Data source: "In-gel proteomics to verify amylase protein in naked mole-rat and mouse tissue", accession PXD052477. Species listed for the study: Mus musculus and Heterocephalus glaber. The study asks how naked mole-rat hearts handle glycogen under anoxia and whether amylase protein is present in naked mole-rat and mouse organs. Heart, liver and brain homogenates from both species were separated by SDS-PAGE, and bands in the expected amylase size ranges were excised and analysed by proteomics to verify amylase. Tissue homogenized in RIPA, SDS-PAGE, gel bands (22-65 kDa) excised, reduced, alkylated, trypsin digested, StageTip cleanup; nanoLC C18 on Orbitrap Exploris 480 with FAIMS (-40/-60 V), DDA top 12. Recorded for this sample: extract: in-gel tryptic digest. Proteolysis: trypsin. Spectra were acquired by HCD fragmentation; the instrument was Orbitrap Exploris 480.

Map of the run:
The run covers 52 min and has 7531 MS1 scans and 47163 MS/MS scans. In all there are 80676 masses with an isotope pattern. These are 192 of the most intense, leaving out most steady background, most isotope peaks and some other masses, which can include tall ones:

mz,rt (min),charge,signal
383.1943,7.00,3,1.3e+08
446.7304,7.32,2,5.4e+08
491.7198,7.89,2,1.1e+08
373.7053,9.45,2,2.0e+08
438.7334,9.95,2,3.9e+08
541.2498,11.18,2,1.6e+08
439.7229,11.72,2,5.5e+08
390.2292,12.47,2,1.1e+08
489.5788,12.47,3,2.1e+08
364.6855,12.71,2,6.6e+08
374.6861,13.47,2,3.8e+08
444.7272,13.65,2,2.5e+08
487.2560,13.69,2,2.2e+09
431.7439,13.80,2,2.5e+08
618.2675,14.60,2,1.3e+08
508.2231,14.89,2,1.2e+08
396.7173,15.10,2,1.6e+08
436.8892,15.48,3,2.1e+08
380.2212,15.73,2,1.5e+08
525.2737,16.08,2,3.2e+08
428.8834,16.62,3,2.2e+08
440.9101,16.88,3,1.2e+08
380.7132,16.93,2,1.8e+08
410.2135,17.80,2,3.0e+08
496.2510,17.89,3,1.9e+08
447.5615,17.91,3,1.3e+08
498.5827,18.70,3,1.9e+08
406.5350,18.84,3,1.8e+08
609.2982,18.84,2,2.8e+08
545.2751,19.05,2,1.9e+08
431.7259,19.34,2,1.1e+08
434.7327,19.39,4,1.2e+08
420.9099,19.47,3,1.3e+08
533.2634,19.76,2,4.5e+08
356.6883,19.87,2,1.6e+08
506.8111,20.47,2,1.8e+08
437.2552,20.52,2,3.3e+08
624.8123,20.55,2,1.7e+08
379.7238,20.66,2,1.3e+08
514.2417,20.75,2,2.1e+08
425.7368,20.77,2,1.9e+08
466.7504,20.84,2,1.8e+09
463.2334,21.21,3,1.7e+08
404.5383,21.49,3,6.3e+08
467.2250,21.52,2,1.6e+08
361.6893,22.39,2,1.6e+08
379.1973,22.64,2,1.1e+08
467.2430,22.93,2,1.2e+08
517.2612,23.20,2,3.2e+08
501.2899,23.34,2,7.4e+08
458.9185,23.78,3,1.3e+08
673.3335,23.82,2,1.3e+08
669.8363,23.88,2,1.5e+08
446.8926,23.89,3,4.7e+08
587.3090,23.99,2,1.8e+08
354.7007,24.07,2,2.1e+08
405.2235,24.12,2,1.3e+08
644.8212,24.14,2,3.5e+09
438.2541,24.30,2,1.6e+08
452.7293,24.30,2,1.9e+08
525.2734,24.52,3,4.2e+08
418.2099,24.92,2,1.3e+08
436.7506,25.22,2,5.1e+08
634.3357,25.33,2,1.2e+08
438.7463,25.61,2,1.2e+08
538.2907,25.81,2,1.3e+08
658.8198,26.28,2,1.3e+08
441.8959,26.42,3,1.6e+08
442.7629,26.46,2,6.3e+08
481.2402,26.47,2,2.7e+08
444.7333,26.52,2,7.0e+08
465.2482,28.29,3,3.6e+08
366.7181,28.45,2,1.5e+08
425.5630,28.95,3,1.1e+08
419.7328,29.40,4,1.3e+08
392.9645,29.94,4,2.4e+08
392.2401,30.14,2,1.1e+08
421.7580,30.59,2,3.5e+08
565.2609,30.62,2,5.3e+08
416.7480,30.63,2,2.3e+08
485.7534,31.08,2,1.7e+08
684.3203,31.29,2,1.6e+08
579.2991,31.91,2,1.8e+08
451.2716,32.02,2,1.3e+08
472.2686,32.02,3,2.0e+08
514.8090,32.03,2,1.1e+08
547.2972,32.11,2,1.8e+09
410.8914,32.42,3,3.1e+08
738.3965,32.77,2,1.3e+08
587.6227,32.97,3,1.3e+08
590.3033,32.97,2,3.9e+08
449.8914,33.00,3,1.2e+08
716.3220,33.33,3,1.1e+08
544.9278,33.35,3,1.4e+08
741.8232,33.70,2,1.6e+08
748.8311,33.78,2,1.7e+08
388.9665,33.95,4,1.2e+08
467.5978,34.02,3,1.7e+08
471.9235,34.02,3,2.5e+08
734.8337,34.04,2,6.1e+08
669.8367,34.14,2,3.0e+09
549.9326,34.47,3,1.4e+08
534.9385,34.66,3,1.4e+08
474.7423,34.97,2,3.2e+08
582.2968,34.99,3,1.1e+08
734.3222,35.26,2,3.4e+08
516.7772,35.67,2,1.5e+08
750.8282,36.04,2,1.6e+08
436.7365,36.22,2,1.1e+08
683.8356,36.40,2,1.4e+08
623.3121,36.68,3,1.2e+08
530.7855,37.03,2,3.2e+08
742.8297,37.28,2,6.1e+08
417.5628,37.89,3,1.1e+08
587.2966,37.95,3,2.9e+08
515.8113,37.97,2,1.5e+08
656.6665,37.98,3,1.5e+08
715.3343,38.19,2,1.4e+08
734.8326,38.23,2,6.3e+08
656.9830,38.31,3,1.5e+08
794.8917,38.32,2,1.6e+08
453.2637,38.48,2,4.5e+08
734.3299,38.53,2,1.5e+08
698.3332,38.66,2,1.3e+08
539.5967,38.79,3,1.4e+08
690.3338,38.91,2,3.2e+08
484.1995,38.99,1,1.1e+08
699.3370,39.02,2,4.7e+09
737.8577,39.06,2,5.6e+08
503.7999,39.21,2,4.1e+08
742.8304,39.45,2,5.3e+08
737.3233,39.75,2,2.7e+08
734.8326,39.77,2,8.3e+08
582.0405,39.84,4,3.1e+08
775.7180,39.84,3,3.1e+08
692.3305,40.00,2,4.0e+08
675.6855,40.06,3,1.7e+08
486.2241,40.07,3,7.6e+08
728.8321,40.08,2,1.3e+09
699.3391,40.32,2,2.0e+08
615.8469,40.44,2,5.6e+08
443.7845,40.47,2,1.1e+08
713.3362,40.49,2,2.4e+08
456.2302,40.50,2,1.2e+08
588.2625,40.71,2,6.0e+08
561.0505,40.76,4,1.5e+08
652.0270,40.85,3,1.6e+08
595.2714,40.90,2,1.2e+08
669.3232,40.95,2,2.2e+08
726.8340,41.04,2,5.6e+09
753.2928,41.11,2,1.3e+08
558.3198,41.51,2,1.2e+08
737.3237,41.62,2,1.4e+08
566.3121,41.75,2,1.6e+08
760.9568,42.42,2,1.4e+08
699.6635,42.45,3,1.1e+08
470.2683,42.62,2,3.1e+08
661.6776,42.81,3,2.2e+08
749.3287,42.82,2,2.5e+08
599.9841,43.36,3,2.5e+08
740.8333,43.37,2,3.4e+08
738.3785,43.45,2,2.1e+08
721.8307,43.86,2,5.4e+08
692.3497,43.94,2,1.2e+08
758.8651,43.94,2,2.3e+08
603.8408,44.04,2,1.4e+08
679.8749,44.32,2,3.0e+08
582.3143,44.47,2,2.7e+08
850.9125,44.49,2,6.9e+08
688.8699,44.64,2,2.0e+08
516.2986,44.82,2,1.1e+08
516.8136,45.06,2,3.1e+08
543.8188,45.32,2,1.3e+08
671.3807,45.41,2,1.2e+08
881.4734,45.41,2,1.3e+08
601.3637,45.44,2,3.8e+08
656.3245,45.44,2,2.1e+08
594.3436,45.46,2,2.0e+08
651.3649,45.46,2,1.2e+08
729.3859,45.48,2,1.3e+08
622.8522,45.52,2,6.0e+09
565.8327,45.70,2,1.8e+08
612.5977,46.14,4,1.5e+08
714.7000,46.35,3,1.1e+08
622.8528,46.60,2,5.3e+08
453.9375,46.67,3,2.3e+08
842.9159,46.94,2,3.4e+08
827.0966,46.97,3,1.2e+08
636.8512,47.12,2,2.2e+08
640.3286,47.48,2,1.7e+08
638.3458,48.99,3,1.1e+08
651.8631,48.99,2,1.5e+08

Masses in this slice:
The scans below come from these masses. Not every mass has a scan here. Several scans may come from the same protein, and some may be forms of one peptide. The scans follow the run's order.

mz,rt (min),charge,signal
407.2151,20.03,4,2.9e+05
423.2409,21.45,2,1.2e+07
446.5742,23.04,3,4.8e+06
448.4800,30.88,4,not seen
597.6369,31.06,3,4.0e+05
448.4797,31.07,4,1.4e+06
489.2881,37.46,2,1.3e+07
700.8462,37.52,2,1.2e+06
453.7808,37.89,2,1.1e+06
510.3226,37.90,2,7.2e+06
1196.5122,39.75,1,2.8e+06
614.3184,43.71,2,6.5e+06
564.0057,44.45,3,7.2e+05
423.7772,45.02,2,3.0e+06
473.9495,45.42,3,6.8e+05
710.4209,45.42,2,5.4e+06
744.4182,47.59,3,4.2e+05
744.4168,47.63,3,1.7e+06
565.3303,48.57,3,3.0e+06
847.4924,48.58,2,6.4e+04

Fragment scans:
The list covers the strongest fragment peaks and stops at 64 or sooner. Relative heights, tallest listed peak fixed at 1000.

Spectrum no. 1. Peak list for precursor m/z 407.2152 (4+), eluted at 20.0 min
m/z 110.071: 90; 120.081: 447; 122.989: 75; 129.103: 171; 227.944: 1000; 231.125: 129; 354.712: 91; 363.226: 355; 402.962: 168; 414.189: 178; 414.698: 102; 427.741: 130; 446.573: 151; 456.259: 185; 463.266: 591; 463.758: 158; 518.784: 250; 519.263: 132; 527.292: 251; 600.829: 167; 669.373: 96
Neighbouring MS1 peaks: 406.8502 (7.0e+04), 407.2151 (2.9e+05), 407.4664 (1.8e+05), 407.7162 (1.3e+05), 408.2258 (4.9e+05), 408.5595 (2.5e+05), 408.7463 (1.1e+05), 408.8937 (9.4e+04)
Peak assignments:
456.259  y4
363.226  y6++ +LR
427.741  y7++ +E
463.266  y8++ +A
527.292  y9++ +Q
600.829  y10++ +F
446.573  y11+++ +H
354.712  y6-NH3++
518.784  y9-NH3++
402.962  parent-NH3++++
110.071  immonium H
120.081  immonium F
Best hit: C(+57.02)KHFQAELRPSRP
ID confidence: almost certain, 99%
Protein: Cytochrome P450 1A (GW7_12191, G5BEE9, Heterocephalus glaber)

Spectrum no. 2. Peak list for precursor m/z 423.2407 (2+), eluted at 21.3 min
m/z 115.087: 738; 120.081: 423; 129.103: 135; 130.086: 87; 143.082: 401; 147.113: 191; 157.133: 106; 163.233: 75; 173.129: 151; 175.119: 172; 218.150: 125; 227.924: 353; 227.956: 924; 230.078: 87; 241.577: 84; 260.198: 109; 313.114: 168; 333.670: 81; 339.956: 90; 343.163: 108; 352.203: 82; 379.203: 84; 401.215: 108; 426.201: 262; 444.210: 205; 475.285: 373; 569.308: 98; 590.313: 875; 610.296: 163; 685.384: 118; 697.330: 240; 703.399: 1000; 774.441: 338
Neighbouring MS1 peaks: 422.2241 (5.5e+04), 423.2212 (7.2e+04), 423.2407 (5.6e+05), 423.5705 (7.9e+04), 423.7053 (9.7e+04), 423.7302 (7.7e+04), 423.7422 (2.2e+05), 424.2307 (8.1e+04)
Peak assignments:
147.113  y1 +K
260.198  y2 +I
475.285  y4 +NT
590.313  y5 +D
703.399  y6 +L
352.203  y6++
774.441  y7 +A
143.082  b2 +AA
129.103  y1-H2O
130.086  y1-NH3
685.384  y6-H2O
379.203  y7-NH3++
115.087  a2
230.078  int. DN
343.163  int. LDN
444.210  int. LDNT
Best hit: AALDNTIK
ID confidence: highly likely, 95%
Protein: Peroxisomal bifunctional enzyme (EHHADH, A0A0P6JVW9, Heterocephalus glaber)

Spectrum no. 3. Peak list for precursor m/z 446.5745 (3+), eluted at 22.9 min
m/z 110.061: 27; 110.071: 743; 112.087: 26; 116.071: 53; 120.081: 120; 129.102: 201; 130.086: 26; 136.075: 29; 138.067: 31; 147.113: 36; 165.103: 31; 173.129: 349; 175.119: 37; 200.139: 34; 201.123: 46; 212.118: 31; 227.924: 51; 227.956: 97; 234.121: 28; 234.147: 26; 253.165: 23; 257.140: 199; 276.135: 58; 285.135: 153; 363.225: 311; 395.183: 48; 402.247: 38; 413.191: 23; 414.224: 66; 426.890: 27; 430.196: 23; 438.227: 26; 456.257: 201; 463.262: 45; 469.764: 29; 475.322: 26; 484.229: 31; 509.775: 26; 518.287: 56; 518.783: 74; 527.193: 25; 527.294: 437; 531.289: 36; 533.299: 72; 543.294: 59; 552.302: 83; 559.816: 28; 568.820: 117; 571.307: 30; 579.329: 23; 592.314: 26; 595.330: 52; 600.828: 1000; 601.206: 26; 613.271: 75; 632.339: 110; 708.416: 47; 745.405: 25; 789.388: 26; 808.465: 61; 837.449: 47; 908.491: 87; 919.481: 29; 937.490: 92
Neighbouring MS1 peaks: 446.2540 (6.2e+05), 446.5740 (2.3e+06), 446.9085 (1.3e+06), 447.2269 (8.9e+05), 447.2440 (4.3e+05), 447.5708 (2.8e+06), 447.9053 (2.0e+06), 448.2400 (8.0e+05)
Compared with scan 1, this peptide measures about 288.13 Da lighter. Recurring here: scan 1's y4, y6++, y8++, y9++ and y10++.
Peak assignments:
116.071  y1 +P
456.257  y4 +PSR
363.225  y6++ +LR
463.262  y8++ +AE
527.294  y9++ +Q
600.828  y10++ +F
285.135  b2 +HF
413.191  b3 +Q
484.229  b4 +A
613.271  b5 +E
595.330  y5-NH3
708.416  y6-NH3
908.491  y8-NH3
518.287  y9-H2O++
518.783  y9-NH3++
592.314  y10-NH3++
395.183  b3-H2O
257.140  a2
276.135  int. FQ
110.071  immonium H
112.087  immonium R-NH3
120.081  immonium F
Best hit: HFQAELRPSRP
ID confidence: almost certain, 99%
Protein: Cytochrome P450 1A (GW7_12191, G5BEE9, Heterocephalus glaber)

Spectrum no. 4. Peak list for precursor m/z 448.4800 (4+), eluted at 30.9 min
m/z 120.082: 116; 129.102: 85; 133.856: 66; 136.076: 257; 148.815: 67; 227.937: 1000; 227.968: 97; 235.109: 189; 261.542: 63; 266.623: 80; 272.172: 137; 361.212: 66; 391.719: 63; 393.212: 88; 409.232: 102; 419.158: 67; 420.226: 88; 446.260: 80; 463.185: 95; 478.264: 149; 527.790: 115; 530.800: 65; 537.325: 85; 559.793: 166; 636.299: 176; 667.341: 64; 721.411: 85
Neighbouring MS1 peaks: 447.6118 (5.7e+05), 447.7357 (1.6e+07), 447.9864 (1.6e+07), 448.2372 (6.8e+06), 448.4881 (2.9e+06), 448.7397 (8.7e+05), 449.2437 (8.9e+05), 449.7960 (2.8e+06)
Peak assignments:
272.172  y2 +PR
409.232  y3 +H
537.325  y4 +K
393.212  y6++ +TM(+15.99)
478.264  y8++ +GL
559.793  y9++ +Y
463.185  b4
667.341  y5-NH3
721.411  y6-CH4SO
361.212  y6-CH4SO++
446.260  y8-CH4SO++
527.790  y9-CH4SO++
136.076  immonium Y
Best hit: VDM(+15.99)TPIYGLTM(+15.99)KHPR
ID confidence: almost certain, 99%
Protein: Cytochrome P450 1A (GW7_12191, G5BEE9, Heterocephalus glaber)

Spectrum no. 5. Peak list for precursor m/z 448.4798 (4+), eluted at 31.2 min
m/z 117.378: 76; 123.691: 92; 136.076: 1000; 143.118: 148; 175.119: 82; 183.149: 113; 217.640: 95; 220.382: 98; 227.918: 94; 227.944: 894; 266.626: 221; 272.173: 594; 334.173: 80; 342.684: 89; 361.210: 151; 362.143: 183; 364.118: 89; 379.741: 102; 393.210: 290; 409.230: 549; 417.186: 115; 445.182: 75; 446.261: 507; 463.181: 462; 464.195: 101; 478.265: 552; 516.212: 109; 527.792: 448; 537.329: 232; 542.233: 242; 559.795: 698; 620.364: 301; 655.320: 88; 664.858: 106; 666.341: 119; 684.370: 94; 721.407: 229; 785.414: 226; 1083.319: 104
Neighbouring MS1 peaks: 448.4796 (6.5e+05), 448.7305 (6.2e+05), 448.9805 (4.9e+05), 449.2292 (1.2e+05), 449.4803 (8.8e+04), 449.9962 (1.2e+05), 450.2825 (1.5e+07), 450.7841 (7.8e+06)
The same precursor as scan 4 and at about the same time. Shared peaks include scan 4's b4, y2, y3, y4, y6++, y8++ and y9++.
Peak assignments:
175.119  y1 +R
272.173  y2 +P
409.230  y3 +H
537.329  y4 +K
684.370  y5 +M(+15.99)
342.684  y5++
785.414  y6 +T
393.210  y6++
478.265  y8++ +GL
559.795  y9++ +Y
664.858  y11++ +PI
362.143  b3 +VDM(+15.99)
463.181  b4 +T
620.364  y5-CH4SO
334.173  y5-NH3++
361.210  y6-CH4SO++
446.261  y8-CH4SO++
527.792  y9-CH4SO++
445.182  b4-H2O
542.233  b5-H2O
655.320  b6-H2O
364.118  int. DM(+15.99)T
136.076  immonium Y
Best hit: VDM(+15.99)TPIYGLTM(+15.99)KHPR
ID confidence: almost certain, 99%
Protein: Cytochrome P450 1A (GW7_12191, G5BEE9, Heterocephalus glaber)

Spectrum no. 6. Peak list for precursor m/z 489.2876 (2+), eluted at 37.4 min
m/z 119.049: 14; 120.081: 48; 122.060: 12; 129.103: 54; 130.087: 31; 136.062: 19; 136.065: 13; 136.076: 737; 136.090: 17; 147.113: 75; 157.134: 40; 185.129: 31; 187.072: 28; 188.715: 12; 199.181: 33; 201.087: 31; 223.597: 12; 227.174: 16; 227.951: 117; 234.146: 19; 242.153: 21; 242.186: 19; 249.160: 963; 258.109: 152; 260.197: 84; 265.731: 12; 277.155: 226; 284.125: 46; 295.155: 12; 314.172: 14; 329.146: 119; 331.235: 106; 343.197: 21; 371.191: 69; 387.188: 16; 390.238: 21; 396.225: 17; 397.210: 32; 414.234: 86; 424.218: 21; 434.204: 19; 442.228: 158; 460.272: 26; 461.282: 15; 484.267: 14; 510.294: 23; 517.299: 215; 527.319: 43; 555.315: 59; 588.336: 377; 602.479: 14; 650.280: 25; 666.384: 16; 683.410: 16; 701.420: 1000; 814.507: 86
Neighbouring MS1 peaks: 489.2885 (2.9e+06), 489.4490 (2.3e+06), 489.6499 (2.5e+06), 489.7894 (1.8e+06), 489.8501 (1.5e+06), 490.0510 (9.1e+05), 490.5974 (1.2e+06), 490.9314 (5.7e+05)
Peak assignments:
147.113  y1 +K
260.197  y2 +L
331.235  y3 +A
460.272  y4 +E
517.299  y5 +G
588.336  y6 +A
701.420  y7 +L
814.507  y8 +I
277.155  b2 +YI
390.238  b3 +L
129.103  y1-H2O
130.087  y1-NH3
242.186  y2-H2O
683.410  y7-H2O
249.160  a2
157.134  int. LA-CO
185.129  int. LA
187.072  int. GE
199.181  int. IL-CO
201.087  int. EA
227.174  int. IL
242.153  int. LAG
258.109  int. AGE
314.172  int. EAL
329.146  int. AGEA
371.191  int. LAGE
136.076  immonium Y
Best hit: YILAGEALK
ID confidence: almost certain, 99%
Protein: Peroxisomal bifunctional enzyme (EHHADH, A0A0P6JVW9, Heterocephalus glaber)

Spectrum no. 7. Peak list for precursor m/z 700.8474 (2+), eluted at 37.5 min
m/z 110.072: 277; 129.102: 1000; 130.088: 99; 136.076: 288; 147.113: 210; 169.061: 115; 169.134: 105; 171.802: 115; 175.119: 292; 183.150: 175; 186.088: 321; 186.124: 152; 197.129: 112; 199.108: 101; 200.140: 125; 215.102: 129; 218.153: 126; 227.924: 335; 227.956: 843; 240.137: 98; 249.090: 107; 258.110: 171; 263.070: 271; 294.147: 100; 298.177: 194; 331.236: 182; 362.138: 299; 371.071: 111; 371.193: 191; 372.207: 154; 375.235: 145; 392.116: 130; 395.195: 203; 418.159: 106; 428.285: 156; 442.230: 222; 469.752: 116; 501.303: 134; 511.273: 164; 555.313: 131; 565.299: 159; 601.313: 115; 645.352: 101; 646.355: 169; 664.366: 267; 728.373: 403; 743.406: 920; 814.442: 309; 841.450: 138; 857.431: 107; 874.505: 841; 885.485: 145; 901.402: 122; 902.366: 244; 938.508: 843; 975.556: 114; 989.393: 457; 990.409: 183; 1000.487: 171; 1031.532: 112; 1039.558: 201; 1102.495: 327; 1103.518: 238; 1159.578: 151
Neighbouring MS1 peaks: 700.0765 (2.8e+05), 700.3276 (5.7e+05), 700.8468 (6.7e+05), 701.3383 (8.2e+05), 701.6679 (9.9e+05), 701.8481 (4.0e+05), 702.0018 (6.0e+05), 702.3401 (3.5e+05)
Against scan 5, the neutral mass is about 390.21 Da lighter. Shared peaks include that scan's b3. Moved by the same mass, divided by the ion's charge: scan 5's y6 to 395.195 (y3 here), y11++ to 469.752 (y8++ here).
Peak assignments:
147.113  y1 +K
294.147  y2 +M(+15.99)
395.195  y3 +T
565.299  y5 +GL
728.373  y6 +Y
841.450  y7 +I
938.508  y8 +P
469.752  y8++
1039.558  y9 +T
215.102  b2 +VD
362.138  b3 +M(+15.99)
129.102  y1-H2O
130.088  y1-NH3
501.303  y5-CH4SO
664.366  y6-CH4SO
874.505  y8-CH4SO
975.556  y9-CH4SO
511.273  y9-H2O++
136.076  immonium Y
Best hit: VDM(+15.99)TPIYGLTM(+15.99)K
ID confidence: almost certain, 99%
Protein: Cytochrome P450 1A (GW7_12191, G5BEE9, Heterocephalus glaber)
Likely co-fragmented peptide: GQVGGDVNVEM(+15.99)DAAPGVDLSR (3+), giving y1 175.119, b2 186.088, y3 375.235, y6 646.355, y7 743.406, y8 814.442, y9 885.485

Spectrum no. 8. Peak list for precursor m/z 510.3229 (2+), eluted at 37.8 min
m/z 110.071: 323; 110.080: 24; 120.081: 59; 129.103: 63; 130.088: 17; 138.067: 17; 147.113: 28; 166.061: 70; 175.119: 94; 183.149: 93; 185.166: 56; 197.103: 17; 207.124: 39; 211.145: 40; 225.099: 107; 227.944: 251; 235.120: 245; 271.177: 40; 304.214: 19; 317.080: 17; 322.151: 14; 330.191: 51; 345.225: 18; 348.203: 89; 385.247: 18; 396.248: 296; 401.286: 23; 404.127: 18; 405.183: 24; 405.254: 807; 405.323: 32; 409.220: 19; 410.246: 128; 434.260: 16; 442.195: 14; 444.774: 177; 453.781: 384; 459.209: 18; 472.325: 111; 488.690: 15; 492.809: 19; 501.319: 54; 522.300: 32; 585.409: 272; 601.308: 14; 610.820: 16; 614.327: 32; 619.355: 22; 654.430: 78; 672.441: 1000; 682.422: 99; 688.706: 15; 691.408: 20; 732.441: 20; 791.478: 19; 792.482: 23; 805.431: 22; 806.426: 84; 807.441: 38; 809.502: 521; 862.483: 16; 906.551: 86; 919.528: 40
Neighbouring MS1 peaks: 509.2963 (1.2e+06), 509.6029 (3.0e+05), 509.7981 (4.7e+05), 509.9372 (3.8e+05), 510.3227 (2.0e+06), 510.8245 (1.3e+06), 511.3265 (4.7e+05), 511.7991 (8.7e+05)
Peak assignments:
175.119  y1 +R
401.286  y3 +LI
472.325  y4 +A
585.409  y5 +L
672.441  y6 +S
809.502  y7 +H
405.254  y7++
906.551  y8 +P
453.781  y8++
211.145  b2 +LP
348.203  b3 +H
619.355  b6 +SLA
732.441  b7 +L
271.177  y2-NH3
654.430  y6-H2O
792.482  y7-NH3
396.248  y7-H2O++
444.774  y8-H2O++
330.191  b3-H2O
183.149  a2
501.319  parent-H2O++
197.103  int. HS-CO
207.124  int. PH-CO
225.099  int. HS
235.120  int. PH
322.151  int. PHS
385.247  int. SLAL
409.220  int. HSLA
110.071  immonium H
Best hit: LPHSLALIR
ID confidence: almost certain, 99%
Protein: Peroxisomal bifunctional enzyme (EHHADH, A0A0P6JVW9, Heterocephalus glaber)

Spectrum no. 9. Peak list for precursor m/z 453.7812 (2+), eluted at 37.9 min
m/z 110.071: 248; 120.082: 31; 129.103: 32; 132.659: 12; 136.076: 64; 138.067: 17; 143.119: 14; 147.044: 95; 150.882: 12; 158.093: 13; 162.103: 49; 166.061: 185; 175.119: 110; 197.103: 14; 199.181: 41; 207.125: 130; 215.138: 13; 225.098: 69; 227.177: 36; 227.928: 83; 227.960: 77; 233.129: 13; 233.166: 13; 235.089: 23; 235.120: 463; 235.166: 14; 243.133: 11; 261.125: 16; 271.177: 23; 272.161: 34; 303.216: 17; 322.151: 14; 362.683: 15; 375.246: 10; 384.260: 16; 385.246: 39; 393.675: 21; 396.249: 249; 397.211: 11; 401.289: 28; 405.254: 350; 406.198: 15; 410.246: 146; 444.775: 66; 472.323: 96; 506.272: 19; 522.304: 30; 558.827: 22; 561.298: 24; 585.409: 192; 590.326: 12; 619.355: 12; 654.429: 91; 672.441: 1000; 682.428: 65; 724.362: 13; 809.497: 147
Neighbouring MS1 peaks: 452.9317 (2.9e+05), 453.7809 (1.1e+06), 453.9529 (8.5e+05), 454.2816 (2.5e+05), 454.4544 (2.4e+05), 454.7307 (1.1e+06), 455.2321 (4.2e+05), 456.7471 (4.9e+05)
Compared with scan 8, this peptide measures about 113.08 Da lighter. The two peak together, so the shorter may have broken off the longer in the ion source. The peaks in common include that scan's y1, y3, y4, y5, y6, y7 and y7++. Moved by the same mass: that scan's b3 to 235.120 (b2 here), b6 to 506.272 (b5 here), b7 to 619.355 (b6 here).
Peak assignments:
175.119  y1 +R
401.289  y3 +LI
472.323  y4 +A
585.409  y5 +L
672.441  y6 +S
809.497  y7 +H
405.254  y7++
235.120  b2 +PH
322.151  b3 +S
506.272  b5 +LA
619.355  b6 +L
158.093  y1-NH3
271.177  y2-NH3
384.260  y3-NH3
654.429  y6-H2O
396.249  y7-H2O++
207.125  a2
444.775  parent-H2O++
197.103  int. HS-CO
199.181  int. LI-CO
225.098  int. HS
227.177  int. LI
272.161  int. SLA
385.246  int. SLAL
110.071  immonium H
Best hit: PHSLALIR
ID confidence: almost certain, 99%
Protein: Peroxisomal bifunctional enzyme (EHHADH, A0A0P6JVW9, Heterocephalus glaber)

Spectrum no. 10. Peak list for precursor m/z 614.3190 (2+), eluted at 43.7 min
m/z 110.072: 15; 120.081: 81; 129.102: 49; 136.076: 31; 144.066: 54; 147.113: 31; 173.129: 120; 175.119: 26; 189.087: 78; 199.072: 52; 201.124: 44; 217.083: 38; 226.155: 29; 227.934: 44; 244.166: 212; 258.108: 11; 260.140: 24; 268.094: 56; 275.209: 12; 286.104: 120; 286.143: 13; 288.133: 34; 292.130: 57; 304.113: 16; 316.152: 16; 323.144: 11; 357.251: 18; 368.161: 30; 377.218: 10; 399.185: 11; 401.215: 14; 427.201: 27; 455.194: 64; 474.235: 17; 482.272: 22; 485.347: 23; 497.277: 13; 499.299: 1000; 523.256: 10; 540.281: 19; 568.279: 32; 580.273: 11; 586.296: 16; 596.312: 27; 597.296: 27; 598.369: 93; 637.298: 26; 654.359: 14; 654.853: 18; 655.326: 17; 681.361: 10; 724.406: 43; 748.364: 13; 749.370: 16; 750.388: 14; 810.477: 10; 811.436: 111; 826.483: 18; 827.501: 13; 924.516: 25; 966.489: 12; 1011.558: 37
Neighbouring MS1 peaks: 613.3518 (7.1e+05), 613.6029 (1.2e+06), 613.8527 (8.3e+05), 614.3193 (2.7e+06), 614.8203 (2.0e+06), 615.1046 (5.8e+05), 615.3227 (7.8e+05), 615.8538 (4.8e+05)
Peak assignments:
147.113  y1 +K
244.166  y2 +P
357.251  y3 +I
724.406  y6 +GFY
811.436  y7 +S
924.516  y8 +L
1011.558  y9 +S
217.083  b2 +DT
304.113  b3 +S
129.102  y1-H2O
226.155  y2-H2O
497.277  y9-H2O++
199.072  b2-H2O
286.104  b3-H2O
399.185  b4-H2O
189.087  a2
292.130  int. SGF
368.161  int. GFY
455.194  int. SGFY
120.081  immonium F
136.076  immonium Y
Best hit: DTSLSGFYIPK
ID confidence: almost certain, 99%
Protein: Cytochrome P450 1A (GW7_12191, G5BEE9, Heterocephalus glaber)

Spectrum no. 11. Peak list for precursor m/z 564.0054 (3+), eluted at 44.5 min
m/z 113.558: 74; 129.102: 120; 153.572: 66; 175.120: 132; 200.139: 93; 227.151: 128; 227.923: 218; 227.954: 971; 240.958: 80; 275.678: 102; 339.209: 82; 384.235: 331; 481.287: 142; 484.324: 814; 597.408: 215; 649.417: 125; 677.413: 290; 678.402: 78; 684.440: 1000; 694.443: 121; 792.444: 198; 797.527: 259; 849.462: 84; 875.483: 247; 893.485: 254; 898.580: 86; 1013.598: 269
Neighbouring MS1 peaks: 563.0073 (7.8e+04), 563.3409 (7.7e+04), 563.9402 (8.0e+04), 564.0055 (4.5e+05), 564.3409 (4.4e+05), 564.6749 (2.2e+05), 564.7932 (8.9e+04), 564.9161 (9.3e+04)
Peak assignments:
175.120  y1 +R
484.324  y4 +PVI
597.408  y5 +L
684.440  y6 +S
797.527  y7 +I
898.580  y8 +T
1013.598  y9 +N(+0.98)
384.235  b3 +LRN
481.287  b4 +P
677.413  b6 +PV
339.209  b6++
792.444  b7 +N(+0.98)
893.485  b8 +T
875.483  b8-H2O
649.417  a6
Best hit: LRNPPVN(+0.98)TISLPVIR
ID confidence: almost certain, 99%
Protein: Peroxisomal bifunctional enzyme (EHHADH, A0A0P6JVW9, Heterocephalus glaber)

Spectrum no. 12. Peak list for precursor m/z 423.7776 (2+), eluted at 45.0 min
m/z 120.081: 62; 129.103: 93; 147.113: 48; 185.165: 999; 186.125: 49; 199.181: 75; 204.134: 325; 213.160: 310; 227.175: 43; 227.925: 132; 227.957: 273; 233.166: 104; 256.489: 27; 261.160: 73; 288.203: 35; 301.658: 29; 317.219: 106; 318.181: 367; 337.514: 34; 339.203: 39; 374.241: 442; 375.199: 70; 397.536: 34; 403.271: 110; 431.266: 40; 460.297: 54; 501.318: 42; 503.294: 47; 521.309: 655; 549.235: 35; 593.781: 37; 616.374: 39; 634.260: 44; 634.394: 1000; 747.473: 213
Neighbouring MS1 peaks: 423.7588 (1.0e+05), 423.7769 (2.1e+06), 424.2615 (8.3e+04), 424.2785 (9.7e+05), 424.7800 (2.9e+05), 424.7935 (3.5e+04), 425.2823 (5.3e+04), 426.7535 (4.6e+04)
Peak assignments:
147.113  y1 +K
204.134  y2 +G
317.219  y3 +L
374.241  y4 +G
521.309  y5 +F
261.160  y5++
634.394  y6 +I
747.473  y7 +I
213.160  b2 +VI
129.103  y1-H2O
186.125  y2-H2O
185.165  a2
199.181  int. II-CO
227.175  int. II
318.181  int. IFG
431.266  int. IIFG
120.081  immonium F
Best hit: VIIFGLGK
ID confidence: more likely than not, 75%
Competing matches: VLLFGLGK (less likely, 25%)
Protein: Cytochrome P450 1A (GW7_12191, G5BEE9, Heterocephalus glaber)

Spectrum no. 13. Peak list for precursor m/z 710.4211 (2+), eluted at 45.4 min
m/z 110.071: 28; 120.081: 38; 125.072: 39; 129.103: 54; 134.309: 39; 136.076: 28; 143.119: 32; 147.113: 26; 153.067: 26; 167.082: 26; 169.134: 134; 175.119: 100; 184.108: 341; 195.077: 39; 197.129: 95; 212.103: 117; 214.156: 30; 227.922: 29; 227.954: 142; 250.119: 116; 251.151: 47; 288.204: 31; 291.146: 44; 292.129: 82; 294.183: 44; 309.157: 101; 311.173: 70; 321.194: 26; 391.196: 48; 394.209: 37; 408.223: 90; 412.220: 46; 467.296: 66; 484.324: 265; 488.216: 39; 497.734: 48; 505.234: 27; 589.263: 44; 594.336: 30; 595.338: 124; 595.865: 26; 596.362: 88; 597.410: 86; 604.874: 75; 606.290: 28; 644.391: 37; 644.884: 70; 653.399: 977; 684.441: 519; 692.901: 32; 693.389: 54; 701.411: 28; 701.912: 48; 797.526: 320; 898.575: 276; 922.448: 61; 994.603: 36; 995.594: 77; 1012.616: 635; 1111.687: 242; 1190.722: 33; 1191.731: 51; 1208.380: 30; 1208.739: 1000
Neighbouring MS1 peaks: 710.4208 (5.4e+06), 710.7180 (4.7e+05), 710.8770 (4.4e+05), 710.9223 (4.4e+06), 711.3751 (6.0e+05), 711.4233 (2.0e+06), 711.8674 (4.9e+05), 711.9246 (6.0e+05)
Against scan 11, the neutral mass is about 270.17 Da lighter. The peaks in common include that scan's y1, y4, y5, y6, y7 and y8.
Peak assignments:
175.119  y1 +R
288.204  y2 +I
484.324  y4 +PV
597.410  y5 +L
684.441  y6 +S
797.526  y7 +I
898.575  y8 +T
1012.616  y9 +N
1111.687  y10 +V
1208.739  y11 +P
604.874  y11++
653.399  y12++ +P
212.103  b2 +NP
309.157  b3 +P
408.223  b4 +V
467.296  y4-NH3
994.603  y9-H2O
995.594  y9-NH3
1190.722  y11-H2O
595.865  y11-H2O++
596.362  y11-NH3++
644.391  y12-H2O++
644.884  y12-NH3++
195.077  b2-NH3
291.146  b3-H2O
292.129  b3-NH3
391.196  b4-NH3
606.290  b6-NH3
184.108  a2
701.411  parent-H2O++
701.912  parent-NH3++
169.134  int. PV-CO
197.129  int. PV
294.183  int. PPV
311.173  int. PVN
412.220  int. PVNT
Best hit: NPPVNTISLPVIR
ID confidence: almost certain, 99%
Protein: Peroxisomal bifunctional enzyme (EHHADH, A0A0P6JVW9, Heterocephalus glaber)

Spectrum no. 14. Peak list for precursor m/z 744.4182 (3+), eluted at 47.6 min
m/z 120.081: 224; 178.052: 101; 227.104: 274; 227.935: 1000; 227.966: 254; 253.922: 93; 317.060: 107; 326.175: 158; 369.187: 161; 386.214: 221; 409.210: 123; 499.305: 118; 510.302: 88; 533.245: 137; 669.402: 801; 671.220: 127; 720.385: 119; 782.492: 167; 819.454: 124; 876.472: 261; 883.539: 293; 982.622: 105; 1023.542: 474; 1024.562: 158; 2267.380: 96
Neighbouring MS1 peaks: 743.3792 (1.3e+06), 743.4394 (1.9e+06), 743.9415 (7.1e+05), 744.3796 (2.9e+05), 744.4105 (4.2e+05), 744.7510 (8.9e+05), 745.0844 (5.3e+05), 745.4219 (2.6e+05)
Peak assignments:
386.214  y4
499.305  y5 +L
669.402  y7 +GI
782.492  y8 +I
883.539  y9 +T
982.622  y10 +V
720.385  b7
819.454  b8 +V
876.472  b9 +G
1023.542  b10 +F
369.187  y4-NH3
227.104  int. PE
326.175  int. PEV
120.081  immonium F
Best hit: IAHAQAQVGFPEVTIGILPGGR
ID confidence: highly likely, 90%
Protein: Peroxisomal bifunctional enzyme (EHHADH, A0A0P6JVW9, Heterocephalus glaber)

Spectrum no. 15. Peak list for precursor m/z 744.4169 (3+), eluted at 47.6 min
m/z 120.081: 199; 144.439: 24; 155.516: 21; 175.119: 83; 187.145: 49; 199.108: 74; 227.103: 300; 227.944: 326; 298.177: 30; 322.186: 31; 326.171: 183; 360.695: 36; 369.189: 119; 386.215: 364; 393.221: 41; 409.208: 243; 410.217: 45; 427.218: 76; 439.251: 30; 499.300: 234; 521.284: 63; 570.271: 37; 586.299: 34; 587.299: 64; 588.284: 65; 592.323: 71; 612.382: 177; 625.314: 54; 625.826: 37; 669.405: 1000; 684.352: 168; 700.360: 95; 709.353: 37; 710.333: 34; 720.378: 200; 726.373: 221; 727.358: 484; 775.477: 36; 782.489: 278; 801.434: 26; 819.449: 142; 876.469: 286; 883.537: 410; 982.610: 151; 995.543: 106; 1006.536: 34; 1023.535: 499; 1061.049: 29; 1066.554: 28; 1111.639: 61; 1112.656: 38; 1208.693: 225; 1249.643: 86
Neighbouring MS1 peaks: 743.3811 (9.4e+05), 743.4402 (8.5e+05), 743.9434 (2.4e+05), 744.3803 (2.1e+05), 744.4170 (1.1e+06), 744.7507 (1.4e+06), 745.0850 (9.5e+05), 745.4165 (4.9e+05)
Same precursor as scan 14 and at about the same time. Shared peaks include scan 14's b9, b10, y4, y5, y7, y8, y9 and y10.
Peak assignments:
175.119  y1 +R
386.215  y4 +PGG
499.300  y5 +L
612.382  y6 +I
669.405  y7 +G
782.489  y8 +I
883.537  y9 +T
982.610  y10 +V
1111.639  y11 +E
1208.693  y12 +P
322.186  b3 +IAH
393.221  b4 +A
521.284  b5 +Q
592.323  b6 +A
720.378  b7 +Q
360.695  b7++
819.449  b8 +V
876.469  b9 +G
1023.535  b10 +F
1249.643  b12 +PE
625.314  b12++
369.189  y4-NH3
801.434  b8-H2O
995.543  a10
199.108  int. PE-CO
227.103  int. PE
326.171  int. PEV
427.218  int. PEVT
120.081  immonium F
Best hit: IAHAQAQVGFPEVTIGILPGGR
ID confidence: almost certain, 99%
Protein: Peroxisomal bifunctional enzyme (EHHADH, A0A0P6JVW9, Heterocephalus glaber)

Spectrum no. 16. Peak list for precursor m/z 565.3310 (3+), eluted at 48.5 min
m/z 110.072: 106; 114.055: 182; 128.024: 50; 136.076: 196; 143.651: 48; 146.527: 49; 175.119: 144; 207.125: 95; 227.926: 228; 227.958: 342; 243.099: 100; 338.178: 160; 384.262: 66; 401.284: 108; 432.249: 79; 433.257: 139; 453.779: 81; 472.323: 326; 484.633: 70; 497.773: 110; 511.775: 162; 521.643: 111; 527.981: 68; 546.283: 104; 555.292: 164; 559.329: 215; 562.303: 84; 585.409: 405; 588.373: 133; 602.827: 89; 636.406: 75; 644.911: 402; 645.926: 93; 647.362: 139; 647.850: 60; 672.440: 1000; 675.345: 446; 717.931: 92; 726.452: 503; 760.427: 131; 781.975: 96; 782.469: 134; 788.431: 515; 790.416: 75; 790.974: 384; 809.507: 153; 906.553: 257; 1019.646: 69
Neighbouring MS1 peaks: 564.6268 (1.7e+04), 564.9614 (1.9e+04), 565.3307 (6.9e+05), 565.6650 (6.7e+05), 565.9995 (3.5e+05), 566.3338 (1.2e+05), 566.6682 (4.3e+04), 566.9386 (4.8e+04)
Compared with scan 8, this peptide measures about 674.34 Da heavier. Recurring here: that scan's y1, y3, y4, y5, y6, y7, y8 and y8++.
Peak assignments:
175.119  y1 +R
401.284  y3 +LI
472.323  y4 +A
585.409  y5 +L
672.440  y6 +S
809.507  y7 +H
906.553  y8 +P
453.779  y8++
1019.646  y9 +L
588.373  y10++ +R
644.911  y11++ +L
726.452  y12++ +Y
484.633  y12+++
790.974  y13++ +E
114.055  b1 +(+42.01)-A
243.099  b2 +E
675.345  b5 +YLR
338.178  b5++
788.431  b6 +L
511.775  b8++ +PH
555.292  b9++ +S
647.362  b11++ +LA
760.427  b13++ +LI
384.262  y3-NH3
636.406  y11-NH3++
717.931  y12-NH3++
781.975  y13-H2O++
546.283  b9-H2O++
602.827  b10-H2O++
559.329  parent-H2O+++
433.257  int. YLR
562.303  int. EYLR
110.072  immonium H
136.076  immonium Y
Best hit: (+42.01)-AEYLRLPHSLALIR
ID confidence: almost certain, 99%
Protein: Peroxisomal bifunctional enzyme (EHHADH, A0A0P6JVW9, Heterocephalus glaber)

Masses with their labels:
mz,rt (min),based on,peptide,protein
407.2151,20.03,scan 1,C(+57.02)KHFQAELRPSRP,Cytochrome P450 1A (G5BEE9)
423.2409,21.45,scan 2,AALDNTIK,EHHADH
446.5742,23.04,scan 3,HFQAELRPSRP,Cytochrome P450 1A (G5BEE9)
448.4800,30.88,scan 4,VDM(+15.99)TPIYGLTM(+15.99)KHPR,Cytochrome P450 1A (G5BEE9)
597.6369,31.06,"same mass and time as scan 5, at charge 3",VDM(+15.99)TPIYGLTM(+15.99)KHPR,Cytochrome P450 1A (G5BEE9)
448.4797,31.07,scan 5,VDM(+15.99)TPIYGLTM(+15.99)KHPR,Cytochrome P450 1A (G5BEE9)
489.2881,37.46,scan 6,YILAGEALK,EHHADH
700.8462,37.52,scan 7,VDM(+15.99)TPIYGLTM(+15.99)K,Cytochrome P450 1A (G5BEE9)
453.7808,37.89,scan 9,PHSLALIR,EHHADH
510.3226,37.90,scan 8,LPHSLALIR,EHHADH
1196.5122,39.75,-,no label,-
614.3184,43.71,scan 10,DTSLSGFYIPK,Cytochrome P450 1A (G5BEE9)
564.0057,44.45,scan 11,LRNPPVN(+0.98)TISLPVIR,EHHADH
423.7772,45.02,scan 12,VIIFGLGK (I or L uncertain),Cytochrome P450 1A (G5BEE9)
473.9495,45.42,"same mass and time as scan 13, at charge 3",NPPVNTISLPVIR,EHHADH
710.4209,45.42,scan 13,NPPVNTISLPVIR,EHHADH
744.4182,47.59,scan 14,IAHAQAQVGFPEVTIGILPGGR,EHHADH
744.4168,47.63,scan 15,IAHAQAQVGFPEVTIGILPGGR,EHHADH
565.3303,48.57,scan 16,(+42.01)-AEYLRLPHSLALIR,EHHADH
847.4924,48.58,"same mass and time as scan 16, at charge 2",(+42.01)-AEYLRLPHSLALIR,EHHADH

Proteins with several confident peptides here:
- Scans 1, 3, 4, 5, 7, 10 and 12: 6 peptides of Cytochrome P450 1A (GW7_12191, G5BEE9, Heterocephalus glaber). These scans cover residues 384-394, 438-445 and 479-506 of its 506 residues.
- Scans 2, 6, 8, 9, 11, 13, 14, 15 and 16: 8 peptides of Peroxisomal bifunctional enzyme (EHHADH, A0A0P6JVW9, Heterocephalus glaber). These scans cover residues 2-30, 39-46, 113-134 and 157-165 of its 724 residues.